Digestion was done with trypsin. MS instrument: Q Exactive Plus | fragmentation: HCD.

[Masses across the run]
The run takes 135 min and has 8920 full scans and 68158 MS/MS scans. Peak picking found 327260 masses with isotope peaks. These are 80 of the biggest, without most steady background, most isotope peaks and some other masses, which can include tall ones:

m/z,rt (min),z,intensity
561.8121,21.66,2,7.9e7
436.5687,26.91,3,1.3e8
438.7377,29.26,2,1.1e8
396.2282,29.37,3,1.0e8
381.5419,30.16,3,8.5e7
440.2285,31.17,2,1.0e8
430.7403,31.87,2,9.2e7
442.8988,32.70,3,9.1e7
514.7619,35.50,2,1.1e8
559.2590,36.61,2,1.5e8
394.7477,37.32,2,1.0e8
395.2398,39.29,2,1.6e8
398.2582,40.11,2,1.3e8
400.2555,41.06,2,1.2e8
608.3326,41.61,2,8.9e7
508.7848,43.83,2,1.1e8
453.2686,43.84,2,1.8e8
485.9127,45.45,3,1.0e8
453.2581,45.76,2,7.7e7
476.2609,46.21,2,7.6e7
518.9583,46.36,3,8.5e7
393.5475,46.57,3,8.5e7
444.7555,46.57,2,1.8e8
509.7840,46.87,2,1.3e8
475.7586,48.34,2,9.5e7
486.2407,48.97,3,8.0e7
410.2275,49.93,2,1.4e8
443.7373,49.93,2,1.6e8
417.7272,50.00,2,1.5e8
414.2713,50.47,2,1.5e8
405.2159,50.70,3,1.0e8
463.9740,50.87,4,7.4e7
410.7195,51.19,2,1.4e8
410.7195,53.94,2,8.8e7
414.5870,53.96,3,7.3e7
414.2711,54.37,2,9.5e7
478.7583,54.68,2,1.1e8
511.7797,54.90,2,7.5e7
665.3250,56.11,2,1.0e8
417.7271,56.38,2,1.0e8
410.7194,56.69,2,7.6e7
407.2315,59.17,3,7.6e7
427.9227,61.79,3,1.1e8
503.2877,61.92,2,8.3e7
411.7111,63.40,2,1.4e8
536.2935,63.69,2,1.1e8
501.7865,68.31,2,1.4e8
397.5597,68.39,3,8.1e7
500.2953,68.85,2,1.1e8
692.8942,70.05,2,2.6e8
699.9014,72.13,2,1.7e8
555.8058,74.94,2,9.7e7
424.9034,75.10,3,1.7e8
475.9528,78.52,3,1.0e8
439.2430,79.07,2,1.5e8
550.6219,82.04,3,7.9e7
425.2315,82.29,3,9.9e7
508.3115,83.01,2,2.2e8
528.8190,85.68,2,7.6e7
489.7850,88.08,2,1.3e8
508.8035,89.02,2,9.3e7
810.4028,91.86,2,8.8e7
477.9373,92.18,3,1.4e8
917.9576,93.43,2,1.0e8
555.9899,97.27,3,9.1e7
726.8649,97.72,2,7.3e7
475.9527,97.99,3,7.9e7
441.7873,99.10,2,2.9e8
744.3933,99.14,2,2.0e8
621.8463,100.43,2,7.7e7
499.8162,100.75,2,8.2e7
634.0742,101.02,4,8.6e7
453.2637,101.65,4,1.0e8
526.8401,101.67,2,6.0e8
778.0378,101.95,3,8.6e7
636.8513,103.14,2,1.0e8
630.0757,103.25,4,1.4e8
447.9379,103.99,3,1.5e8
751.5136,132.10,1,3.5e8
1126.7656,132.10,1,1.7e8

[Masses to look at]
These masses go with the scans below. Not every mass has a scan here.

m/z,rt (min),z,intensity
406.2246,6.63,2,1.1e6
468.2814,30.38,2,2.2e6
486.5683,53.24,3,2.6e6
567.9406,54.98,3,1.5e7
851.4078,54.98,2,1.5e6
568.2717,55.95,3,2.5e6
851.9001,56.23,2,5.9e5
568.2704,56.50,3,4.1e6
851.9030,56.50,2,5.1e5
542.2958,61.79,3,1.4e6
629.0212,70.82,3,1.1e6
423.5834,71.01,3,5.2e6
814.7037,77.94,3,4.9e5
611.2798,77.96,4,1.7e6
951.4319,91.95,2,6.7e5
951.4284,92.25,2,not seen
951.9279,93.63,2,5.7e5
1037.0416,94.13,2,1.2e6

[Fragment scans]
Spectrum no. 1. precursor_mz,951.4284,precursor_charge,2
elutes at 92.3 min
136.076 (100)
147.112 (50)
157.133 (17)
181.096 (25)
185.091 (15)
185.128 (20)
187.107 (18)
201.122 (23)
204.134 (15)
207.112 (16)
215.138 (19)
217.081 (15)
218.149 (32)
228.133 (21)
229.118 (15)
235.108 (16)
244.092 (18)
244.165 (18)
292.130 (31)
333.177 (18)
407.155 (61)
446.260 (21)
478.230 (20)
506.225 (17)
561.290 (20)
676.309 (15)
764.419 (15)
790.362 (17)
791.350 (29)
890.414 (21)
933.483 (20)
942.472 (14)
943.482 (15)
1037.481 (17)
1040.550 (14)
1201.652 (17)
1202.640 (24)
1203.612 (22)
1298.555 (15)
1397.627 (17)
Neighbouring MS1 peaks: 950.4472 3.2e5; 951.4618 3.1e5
Possible sequences:
1) YQDVVC[Carbamidomethyl]TFVNDDLN[Deamidated]AK (prob. 98%)
Annotated peaks: Imm-Y at 136.076; b3 at 407.155; y1 at 147.112; y2 at 218.149; b2 at 292.130; y2-NH3 at 201.122; y4 at 446.260; a4 at 478.230; y5 at 561.290; QD internal at 244.092; y3 at 333.177; y7 at 790.362; b4 at 506.225; y6 at 676.309; DL internal at 229.118

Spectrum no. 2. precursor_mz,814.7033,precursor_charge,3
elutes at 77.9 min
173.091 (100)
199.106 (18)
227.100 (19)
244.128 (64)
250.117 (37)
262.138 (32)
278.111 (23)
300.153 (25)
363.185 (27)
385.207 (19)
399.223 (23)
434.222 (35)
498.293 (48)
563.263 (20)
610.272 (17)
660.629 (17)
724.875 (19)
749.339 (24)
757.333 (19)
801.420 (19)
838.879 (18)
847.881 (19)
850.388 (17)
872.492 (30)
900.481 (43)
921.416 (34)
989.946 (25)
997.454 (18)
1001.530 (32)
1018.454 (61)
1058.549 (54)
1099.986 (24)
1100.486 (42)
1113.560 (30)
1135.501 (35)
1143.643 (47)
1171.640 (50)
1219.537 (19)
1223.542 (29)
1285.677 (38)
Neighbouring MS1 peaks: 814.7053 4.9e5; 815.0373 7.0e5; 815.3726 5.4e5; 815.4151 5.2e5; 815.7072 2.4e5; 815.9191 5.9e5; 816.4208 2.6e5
Possible sequences:
1) TAAYGHFGREEPEFTWEATDK (prob. 99%)
Annotated peaks: b2 at 173.091; b3 at 244.128; y17 2+ at 1018.454; y18 2+ 13C at 1100.486; y4 at 434.222; y19 2+ at 1135.501; y15 2+ at 921.416; y2 at 262.138; y10 at 1223.542; y3 at 363.185; y16 2+ at 989.946; y6 at 749.339; y18 2+ at 1099.986; y5 at 563.263; y14 2+ at 847.881; b11 at 1219.537; y19 3+ at 757.333; EP internal at 227.100; y8 at 997.454; EP-CO internal at 199.106; y7 at 850.388; b11 2+ at 610.272

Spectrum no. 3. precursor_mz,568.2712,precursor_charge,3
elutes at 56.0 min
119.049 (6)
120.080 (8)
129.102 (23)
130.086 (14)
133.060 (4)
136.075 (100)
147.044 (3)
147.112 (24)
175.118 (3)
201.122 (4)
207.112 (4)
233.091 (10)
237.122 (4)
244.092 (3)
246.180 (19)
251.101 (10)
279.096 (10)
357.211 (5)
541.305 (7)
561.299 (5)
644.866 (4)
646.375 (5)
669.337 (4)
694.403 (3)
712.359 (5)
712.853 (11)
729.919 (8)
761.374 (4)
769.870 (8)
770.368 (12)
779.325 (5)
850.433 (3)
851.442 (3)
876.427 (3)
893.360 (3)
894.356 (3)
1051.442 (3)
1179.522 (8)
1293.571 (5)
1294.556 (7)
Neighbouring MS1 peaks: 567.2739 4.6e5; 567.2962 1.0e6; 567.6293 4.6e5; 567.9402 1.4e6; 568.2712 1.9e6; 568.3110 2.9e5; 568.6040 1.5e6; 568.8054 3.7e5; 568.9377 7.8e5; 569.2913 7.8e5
Possible sequences:
1) YDSSQ[Deamidated]GRFN[Deamidated]GTIEVK (prob. 85%)
2) YDSSQGRFN[Deamidated]GTIEVK isolated at M+1 (prob. 10%)
Annotated peaks under the best match: Imm-Y at 136.075; y1 at 147.112; y1-H2O at 129.102; y2 at 246.180; y1-NH3 at 130.086; y14 2+ at 770.368; y13 2+ at 712.853; a2 at 251.101; b2 at 279.096; Imm-F at 120.080; y6 at 646.375; y3-H2O at 357.211; y10 2+ at 561.299; y12 2+ at 669.337

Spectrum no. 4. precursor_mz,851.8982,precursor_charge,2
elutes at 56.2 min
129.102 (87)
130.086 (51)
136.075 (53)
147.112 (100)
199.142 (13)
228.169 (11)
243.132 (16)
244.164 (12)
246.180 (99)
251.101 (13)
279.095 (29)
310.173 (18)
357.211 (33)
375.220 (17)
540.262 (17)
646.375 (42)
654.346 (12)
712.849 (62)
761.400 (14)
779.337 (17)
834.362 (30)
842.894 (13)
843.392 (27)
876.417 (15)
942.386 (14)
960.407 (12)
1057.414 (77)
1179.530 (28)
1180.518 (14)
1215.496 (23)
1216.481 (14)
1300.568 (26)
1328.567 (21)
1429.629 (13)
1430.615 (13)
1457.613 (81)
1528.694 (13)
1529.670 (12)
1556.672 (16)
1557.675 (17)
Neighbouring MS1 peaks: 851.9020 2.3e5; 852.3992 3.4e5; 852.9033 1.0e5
The same neutral mass as scan 3, in a different charge state and at about the same time. Shared peaks include scan 3's b2, y1, y2, y6 and y13 2+.
Possible sequences:
1) YDSSQ[Deamidated]GRFN[Deamidated]GTIEVK (prob. 90%)
Annotated peaks: y1 at 147.112; y2 at 246.180; y1-H2O at 129.102; b13 at 1457.613; b9 at 1057.414; y13 2+ at 712.849; Imm-Y at 136.075; y1-NH3 at 130.086; y6 at 646.375; y3-H2O at 357.211; b2 at 279.095; p-NH3 2+ at 843.392; a12 at 1300.568; b11 at 1215.496; b12 at 1328.567; b14 13C at 1557.675; y3 at 375.220; IE internal at 243.132; b14 at 1556.672; b8 at 942.386; y7 at 761.400; p-H2O 2+ at 842.894; a2 at 251.101; y2-H2O at 228.169

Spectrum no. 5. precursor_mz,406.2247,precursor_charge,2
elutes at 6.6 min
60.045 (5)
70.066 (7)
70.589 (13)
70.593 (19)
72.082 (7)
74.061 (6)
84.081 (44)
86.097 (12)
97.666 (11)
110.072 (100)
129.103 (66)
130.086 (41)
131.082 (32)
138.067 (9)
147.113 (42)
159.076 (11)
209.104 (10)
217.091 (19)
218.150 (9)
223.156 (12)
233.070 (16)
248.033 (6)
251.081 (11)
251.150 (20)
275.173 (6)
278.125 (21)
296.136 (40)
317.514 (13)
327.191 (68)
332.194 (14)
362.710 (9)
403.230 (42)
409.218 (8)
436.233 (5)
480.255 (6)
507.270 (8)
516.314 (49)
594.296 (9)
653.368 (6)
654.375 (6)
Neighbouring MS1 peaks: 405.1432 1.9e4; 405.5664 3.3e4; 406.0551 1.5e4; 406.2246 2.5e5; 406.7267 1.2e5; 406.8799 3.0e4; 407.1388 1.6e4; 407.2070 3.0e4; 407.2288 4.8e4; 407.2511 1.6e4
Possible sequences:
1) SAHLAGGAK (prob. 99%)
Annotated peaks: Imm-H at 110.072; y7 2+ at 327.191; y1-H2O at 129.103; y6 at 516.314; Imm-K-NH3 at 84.081; y1 at 147.113; y5 at 403.230; y1-NH3 at 130.086; b3 at 296.136; a2 at 131.082; b3-H2O at 278.125; HL internal at 251.150; y4 at 332.194; HL-CO internal at 223.156; Imm-L/I at 86.097; b2 at 159.076; AH internal at 209.104; y2 at 218.150; y8 2+ at 362.710; b7 at 594.296; b4 at 409.218; y7 at 653.368; b5 at 480.255; y3 at 275.173; a1 at 60.045

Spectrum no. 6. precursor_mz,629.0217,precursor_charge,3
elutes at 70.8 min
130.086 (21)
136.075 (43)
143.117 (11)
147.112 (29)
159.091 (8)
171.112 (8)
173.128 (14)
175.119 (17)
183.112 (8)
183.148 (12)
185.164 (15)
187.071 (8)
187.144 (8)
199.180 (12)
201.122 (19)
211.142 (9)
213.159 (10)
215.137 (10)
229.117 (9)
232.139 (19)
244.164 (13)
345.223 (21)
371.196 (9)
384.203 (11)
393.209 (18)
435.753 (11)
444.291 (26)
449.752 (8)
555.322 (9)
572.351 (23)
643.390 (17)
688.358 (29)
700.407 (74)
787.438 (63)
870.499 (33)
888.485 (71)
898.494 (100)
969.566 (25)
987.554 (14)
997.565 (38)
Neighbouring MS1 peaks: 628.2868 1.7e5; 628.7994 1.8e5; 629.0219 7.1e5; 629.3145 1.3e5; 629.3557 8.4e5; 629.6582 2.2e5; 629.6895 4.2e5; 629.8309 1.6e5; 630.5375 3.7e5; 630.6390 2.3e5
Possible sequences:
1) TTVRETPLVTSGAQVIGR (prob. 98%)
Annotated peaks: b8 at 898.494; y7 at 700.407; y9 at 888.485; y8 at 787.438; b9 at 997.565; a8 at 870.499; b6 at 688.358; y4 at 444.291; a9 at 969.566; y5 at 572.351; y3 at 345.223; TV internal at 201.122; y2 at 232.139; b7 2+ at 393.209; y1 at 175.119; y6 at 643.390; LV-CO internal at 185.164; y10 at 987.554; TV-CO internal at 173.128; PL-CO internal at 183.148; IG-CO internal at 143.117; b7-H2O 2+ at 384.203; LV internal at 213.159; PL internal at 211.142; y5-NH3 at 555.322; b8 2+ at 449.752; IG internal at 171.112; TV-H2O internal at 183.112

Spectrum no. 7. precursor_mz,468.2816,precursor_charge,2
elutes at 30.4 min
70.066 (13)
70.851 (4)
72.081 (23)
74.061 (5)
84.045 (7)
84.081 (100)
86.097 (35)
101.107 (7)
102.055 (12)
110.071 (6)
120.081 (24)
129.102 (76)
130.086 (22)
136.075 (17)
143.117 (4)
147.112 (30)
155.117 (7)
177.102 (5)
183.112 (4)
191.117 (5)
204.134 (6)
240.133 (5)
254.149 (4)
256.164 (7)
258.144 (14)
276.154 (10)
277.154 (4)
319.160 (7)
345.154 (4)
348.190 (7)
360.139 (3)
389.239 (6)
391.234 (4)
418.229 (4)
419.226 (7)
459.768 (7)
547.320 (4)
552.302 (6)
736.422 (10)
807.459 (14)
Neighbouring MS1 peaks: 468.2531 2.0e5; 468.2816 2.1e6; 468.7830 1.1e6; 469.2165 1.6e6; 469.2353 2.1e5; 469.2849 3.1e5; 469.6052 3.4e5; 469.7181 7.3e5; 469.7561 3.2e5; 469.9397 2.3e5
Possible sequences:
1) KAALYIEK (prob. 99%)
Annotated peaks: Imm-K-NH3 at 84.081; y1-H2O at 129.102; Imm-L/I at 86.097; y1 at 147.112; y1-NH3 at 130.086; Imm-Y at 136.075; y7 at 807.459; y2-H2O at 258.144; Imm-E at 102.055; y6 at 736.422; y2 at 276.154; AALY internal at 419.226; Imm-E-H2O at 84.045; AAL internal at 256.164; p-NH3 2+ at 459.768; ALY internal at 348.190; a1 at 101.107; y3 at 389.239; y4 at 552.302; b5 at 547.320; b2-NH3 at 183.112; b3-NH3 at 254.149

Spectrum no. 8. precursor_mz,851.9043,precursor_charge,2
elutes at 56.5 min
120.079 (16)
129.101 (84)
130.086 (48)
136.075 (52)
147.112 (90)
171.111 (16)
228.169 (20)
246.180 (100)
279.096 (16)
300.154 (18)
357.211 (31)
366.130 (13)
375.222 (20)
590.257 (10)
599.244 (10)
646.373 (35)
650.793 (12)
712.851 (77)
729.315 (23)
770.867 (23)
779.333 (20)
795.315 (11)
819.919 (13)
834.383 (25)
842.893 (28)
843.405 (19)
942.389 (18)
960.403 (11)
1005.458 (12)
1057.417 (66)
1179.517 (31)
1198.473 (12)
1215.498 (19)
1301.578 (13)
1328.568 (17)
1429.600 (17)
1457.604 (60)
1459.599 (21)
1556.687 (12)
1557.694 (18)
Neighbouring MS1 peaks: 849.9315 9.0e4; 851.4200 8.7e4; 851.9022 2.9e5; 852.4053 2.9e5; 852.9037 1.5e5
The same neutral mass as scan 3, at another charge. Recurring here: scan 3's b2, y1, y2, y6 and y13 2+.
Possible sequences:
1) YDSSQ[Deamidated]GRFN[Deamidated]GTIEVK (prob. 85%)
Annotated peaks: y2 at 246.180; y1 at 147.112; y1-H2O at 129.101; y13 2+ at 712.851; b9 at 1057.417; b13 at 1457.604; Imm-Y at 136.075; y1-NH3 at 130.086; y6 at 646.373; y3-H2O at 357.211; p-H2O 2+ at 842.893; b13 2+ at 729.315; y3 at 375.222; y2-H2O at 228.169; b14 13C at 1557.694; b8 at 942.389; b12 at 1328.568; Imm-F at 120.079; b2 at 279.096; b3 at 366.130; b14 at 1556.687; b7 at 795.315; b11-H2O 2+ at 599.244

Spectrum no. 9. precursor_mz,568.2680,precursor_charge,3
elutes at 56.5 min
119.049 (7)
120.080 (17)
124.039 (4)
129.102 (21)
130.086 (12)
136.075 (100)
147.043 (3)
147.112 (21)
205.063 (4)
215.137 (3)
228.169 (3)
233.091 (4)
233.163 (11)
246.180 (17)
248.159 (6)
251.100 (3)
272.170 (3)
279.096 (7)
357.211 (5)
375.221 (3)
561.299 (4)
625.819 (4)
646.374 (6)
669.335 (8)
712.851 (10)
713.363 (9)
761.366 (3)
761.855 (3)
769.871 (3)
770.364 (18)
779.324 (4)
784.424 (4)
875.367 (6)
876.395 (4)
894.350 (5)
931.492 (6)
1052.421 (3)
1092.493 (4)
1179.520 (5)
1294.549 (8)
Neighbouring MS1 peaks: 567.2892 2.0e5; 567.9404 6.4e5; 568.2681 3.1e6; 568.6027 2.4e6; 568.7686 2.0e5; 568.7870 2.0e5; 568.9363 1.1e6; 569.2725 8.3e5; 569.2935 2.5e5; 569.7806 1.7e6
Same neutral mass as scan 4, in a different charge state and at about the same time. Recurring here: that scan's b2, y1, y2, y3, y6 and y13 2+.
Possible sequences:
1) YDSSQ[Deamidated]GRFN[Deamidated]GTIEVK (prob. 98%)
Annotated peaks: Imm-Y at 136.075; y1-H2O at 129.102; y1 at 147.112; y14 2+ at 770.364; Imm-F at 120.080; y2 at 246.180; y1-NH3 at 130.086; y13 2+ at 712.851; y12 2+ at 669.335; b2 at 279.096; y6 at 646.374; y3-H2O at 357.211; y10 2+ at 561.299; y11 2+ at 625.819; y14-NH3 2+ at 761.855; y3 at 375.221; a2 at 251.100; y2-H2O at 228.169; TI internal at 215.137

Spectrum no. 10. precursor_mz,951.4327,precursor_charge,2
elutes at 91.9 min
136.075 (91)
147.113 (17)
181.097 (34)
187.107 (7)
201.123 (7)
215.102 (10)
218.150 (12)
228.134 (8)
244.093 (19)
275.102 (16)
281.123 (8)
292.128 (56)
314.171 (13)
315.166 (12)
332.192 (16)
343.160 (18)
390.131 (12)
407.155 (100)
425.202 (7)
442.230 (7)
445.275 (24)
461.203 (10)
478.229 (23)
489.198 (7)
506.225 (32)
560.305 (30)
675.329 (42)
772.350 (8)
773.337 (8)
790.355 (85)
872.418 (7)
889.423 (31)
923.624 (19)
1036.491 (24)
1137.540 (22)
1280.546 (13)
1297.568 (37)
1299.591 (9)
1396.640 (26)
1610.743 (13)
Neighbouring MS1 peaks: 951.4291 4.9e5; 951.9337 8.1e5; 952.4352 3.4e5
The same precursor as scan 1 and at about the same time. A modification may sit on another residue here, which would move the fragments between the two sites. Shared peaks include scan 1's b2, b3, b4, y1, y2 and y7.
Possible sequences:
1) YQDVVC[Carbamidomethyl]TFVN[Deamidated]DDLNAK (prob. 99%)
Annotated peaks: b3 at 407.155; Imm-Y at 136.075; y7 at 790.355; b2 at 292.128; y6 at 675.329; y11 at 1297.568; b4 at 506.225; y8 at 889.423; y5 at 560.305; y12 at 1396.640; y4 at 445.275; y9 at 1036.491; a4 at 478.229; y10 at 1137.540; QD internal at 244.093; QDV internal at 343.160; y1 at 147.113; b2-NH3 at 275.102; y3 at 332.192; DVV internal at 314.171; y11-NH3 at 1280.546; y14 at 1610.743; b3-NH3 at 390.131; y3-NH3 at 315.166; y2 at 218.150; DV internal at 215.102; y7-NH3 at 773.337; LN internal at 228.134; y7-H2O at 772.350; DV-CO internal at 187.107; b4-NH3 at 489.198; y2-NH3 at 201.123; QDVV internal at 442.230

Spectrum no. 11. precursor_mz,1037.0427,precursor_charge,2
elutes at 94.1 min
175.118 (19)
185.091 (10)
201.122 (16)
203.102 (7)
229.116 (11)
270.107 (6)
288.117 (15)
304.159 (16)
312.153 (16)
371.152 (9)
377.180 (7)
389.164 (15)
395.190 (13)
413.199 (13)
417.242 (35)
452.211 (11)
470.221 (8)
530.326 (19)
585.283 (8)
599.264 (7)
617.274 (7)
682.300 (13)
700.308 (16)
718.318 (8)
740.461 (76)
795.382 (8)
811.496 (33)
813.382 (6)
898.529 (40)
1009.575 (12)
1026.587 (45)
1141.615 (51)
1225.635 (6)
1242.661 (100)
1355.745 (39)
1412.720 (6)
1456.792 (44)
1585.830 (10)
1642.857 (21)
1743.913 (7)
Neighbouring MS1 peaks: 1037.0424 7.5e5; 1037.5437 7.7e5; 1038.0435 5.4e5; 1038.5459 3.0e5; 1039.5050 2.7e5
Possible sequences: none found

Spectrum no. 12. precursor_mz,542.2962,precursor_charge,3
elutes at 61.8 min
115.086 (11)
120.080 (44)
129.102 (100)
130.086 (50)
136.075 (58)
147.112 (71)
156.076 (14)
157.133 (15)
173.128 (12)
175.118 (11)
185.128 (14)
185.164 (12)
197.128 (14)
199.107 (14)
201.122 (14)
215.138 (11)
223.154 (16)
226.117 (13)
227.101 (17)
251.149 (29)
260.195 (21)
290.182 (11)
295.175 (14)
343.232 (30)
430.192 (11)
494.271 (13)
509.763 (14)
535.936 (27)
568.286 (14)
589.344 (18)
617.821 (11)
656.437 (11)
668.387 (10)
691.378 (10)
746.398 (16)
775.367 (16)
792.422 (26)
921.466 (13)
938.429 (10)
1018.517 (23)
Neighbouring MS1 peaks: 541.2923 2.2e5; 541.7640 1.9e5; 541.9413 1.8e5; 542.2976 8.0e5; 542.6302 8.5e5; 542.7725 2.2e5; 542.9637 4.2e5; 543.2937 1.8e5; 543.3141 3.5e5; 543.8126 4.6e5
Possible sequences:
1) HLDKLPETSNVMLK (prob. 99%)
Annotated peaks: y1-H2O at 129.102; y1 at 147.112; y1-NH3 at 130.086; b2 at 251.149; y7 at 792.422; y9 at 1018.517; y2 at 260.195; b5-H2O at 589.344; a2 at 223.154; b10 2+ at 568.286; b5-H2O 2+ at 295.175; y9 2+ at 509.763; y8 at 921.466; b4 at 494.271; b11 2+ at 617.821; y6 at 691.378

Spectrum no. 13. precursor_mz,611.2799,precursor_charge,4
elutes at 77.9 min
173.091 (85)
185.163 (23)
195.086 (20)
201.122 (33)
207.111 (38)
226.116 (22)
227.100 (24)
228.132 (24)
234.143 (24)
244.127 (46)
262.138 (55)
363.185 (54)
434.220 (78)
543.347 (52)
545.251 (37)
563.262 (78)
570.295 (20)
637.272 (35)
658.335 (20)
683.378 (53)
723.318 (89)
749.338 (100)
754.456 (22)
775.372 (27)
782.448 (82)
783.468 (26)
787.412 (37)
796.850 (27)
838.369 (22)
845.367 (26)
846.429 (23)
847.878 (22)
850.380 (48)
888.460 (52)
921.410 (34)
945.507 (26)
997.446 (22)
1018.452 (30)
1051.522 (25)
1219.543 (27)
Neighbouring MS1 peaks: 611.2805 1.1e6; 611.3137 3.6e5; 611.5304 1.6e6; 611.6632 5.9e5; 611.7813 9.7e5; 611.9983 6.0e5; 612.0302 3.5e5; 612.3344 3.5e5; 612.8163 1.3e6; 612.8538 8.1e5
Same neutral mass as scan 2, in a different charge state and at about the same time. Recurring here: scan 2's y4, y5, y6, y7, y8, y14 2+, y15 2+ and y17 2+.
Possible sequences:
1) TAAYGHFGREEPEFTWEATDK (prob. 99%)
Annotated peaks: y6 at 749.338; b13 2+ at 723.318; b2 at 173.091; y4 at 434.220; y5 at 563.262; y2 at 262.138; y3 at 363.185; y7 at 850.380; b3 at 244.127; y5-H2O at 545.251; y15 2+ at 921.410; y17 2+ at 1018.452; b11 at 1219.543; b14 2+ at 796.850; EP internal at 227.100; b15-H2O 2+ at 838.369; y8 at 997.446; y14 2+ at 847.878; b3-H2O at 226.116; GH internal at 195.086
Likely interfering peptide: AADGRVLVYTDEPLVSK, 3+, precursor 611.66. Ions: y2 at 234.143; y5 at 543.347; b6 at 570.295; b7 at 683.378; b8 at 782.448; y7 at 787.412; y8 at 888.460; b9 at 945.507; y9 at 1051.522

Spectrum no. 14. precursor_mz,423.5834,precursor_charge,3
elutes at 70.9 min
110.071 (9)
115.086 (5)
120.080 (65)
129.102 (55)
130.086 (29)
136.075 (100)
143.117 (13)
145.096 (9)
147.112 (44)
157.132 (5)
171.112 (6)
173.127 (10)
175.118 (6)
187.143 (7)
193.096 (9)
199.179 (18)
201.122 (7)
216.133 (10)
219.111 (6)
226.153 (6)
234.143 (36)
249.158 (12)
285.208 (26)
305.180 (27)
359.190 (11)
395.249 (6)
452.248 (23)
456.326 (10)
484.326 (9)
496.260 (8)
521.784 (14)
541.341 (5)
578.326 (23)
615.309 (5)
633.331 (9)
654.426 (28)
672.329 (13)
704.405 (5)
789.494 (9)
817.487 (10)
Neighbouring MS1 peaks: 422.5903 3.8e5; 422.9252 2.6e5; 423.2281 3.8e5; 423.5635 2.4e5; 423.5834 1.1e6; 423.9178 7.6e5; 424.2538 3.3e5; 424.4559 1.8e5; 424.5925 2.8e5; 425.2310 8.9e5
Possible sequences:
1) LIRTLGYFASK (prob. 99%)
Annotated peaks: Imm-Y at 136.075; Imm-F at 120.080; y1-H2O at 129.102; y1 at 147.112; y2 at 234.143; y1-NH3 at 130.086; b6 at 654.426; y3 at 305.180; y4 at 452.248; y10 2+ at 578.326; a2 at 199.179; y9 2+ at 521.784; LG-CO internal at 143.117; y6 at 672.329; b7 at 817.487; a4 at 456.326; y2-H2O at 216.133; a7 at 789.494; b4 at 484.326; FA internal at 219.111; LG internal at 171.112; y5 at 615.309

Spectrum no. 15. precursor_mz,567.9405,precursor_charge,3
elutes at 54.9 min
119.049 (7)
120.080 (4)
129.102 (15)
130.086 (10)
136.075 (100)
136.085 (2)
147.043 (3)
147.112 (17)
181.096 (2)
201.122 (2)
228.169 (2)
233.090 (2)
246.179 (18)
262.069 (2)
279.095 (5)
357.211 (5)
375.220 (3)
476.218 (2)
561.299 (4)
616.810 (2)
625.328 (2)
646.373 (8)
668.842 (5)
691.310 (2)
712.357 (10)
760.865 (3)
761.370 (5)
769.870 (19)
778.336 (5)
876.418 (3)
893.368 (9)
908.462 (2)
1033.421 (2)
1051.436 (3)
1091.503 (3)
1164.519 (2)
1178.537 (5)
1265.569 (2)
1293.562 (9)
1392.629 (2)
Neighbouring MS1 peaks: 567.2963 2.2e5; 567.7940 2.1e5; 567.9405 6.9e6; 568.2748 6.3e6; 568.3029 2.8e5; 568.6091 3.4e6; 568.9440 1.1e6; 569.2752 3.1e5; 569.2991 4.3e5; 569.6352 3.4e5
Relative to scan 4, this peptide measures about 0.98 Da lighter. The peaks in common include scan 4's b2, y1, y2, y3 and y6. Moved by the same mass, divided by the ion's charge: scan 4's y13 2+ to 712.357.
Possible sequences:
1) YDSSQGRFN[Deamidated]GTIEVK (prob. 95%)
Annotated peaks: Imm-Y at 136.075; y14 2+ at 769.870; y2 at 246.179; y1 at 147.112; y1-H2O at 129.102; y13 2+ at 712.357; y1-NH3 at 130.086; y6 at 646.373; y12 2+ at 668.842; b2 at 279.095; y14-H2O 2+ 13C at 761.370; y3-H2O at 357.211; y10 2+ at 561.299; Imm-F at 120.080; y14-H2O 2+ at 760.865; y3 at 375.220; y2-H2O at 228.169; y11 2+ at 625.328; y11-NH3 2+ at 616.810; GRFN[Deamidated] internal at 476.218; y8 at 908.462

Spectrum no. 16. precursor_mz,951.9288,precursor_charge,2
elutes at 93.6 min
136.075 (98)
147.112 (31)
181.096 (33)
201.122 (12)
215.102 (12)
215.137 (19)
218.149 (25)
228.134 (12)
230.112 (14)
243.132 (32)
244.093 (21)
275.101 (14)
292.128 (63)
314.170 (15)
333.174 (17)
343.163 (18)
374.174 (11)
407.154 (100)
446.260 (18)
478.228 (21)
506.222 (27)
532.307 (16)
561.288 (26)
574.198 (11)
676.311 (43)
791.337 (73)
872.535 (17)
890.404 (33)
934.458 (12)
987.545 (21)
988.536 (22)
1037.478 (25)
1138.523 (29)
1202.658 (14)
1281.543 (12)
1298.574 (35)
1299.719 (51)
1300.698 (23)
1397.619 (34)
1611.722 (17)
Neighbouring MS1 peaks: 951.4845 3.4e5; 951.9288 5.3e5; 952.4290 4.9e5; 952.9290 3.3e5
Relative to scan 10, this peptide measures about 0.99 Da heavier. The peaks in common include scan 10's b2, b3, b4, y1 and y2. Moved by the same mass: that scan's y4 to 446.260, y5 to 561.288, y6 to 676.311, y7 to 791.337, y8 to 890.404.
Possible sequences:
1) YQDVVC[Carbamidomethyl]TFVN[Deamidated]DDLN[Deamidated]AK (prob. 99%)
Annotated peaks: b3 at 407.154; Imm-Y at 136.075; y7 at 791.337; b2 at 292.128; y6 at 676.311; y12 at 1397.619; y8 at 890.404; y1 at 147.112; y10 at 1138.523; b4 at 506.222; y5 at 561.288; y9 at 1037.478; y2 at 218.149; QD internal at 244.093; a4 at 478.228; y4 at 446.260; y3 at 333.174; y14 at 1611.722; DVV internal at 314.170; b2-NH3 at 275.101; y2-NH3 at 201.122; DV internal at 215.102

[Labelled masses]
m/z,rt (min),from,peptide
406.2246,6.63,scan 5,SAHLAGGAK
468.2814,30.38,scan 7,KAALYIEK
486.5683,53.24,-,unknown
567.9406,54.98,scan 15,YDSSQGRFN[Deamidated]GTIEVK
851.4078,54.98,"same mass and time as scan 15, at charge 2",YDSSQGRFN[Deamidated]GTIEVK
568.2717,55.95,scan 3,YDSSQ[Deamidated]GRFN[Deamidated]GTIEVK
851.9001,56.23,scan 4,YDSSQ[Deamidated]GRFN[Deamidated]GTIEVK
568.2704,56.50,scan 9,YDSSQ[Deamidated]GRFN[Deamidated]GTIEVK
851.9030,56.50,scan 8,YDSSQ[Deamidated]GRFN[Deamidated]GTIEVK
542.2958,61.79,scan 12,HLDKLPETSNVMLK
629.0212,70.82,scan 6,TTVRETPLVTSGAQVIGR
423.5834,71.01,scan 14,LIRTLGYFASK
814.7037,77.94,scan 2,TAAYGHFGREEPEFTWEATDK
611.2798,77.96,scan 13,TAAYGHFGREEPEFTWEATDK
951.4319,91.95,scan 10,YQDVVC[Carbamidomethyl]TFVN[Deamidated]DDLNAK
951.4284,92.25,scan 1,YQDVVC[Carbamidomethyl]TFVNDDLN[Deamidated]AK
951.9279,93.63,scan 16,YQDVVC[Carbamidomethyl]TFVN[Deamidated]DDLN[Deamidated]AK
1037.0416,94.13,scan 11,unknown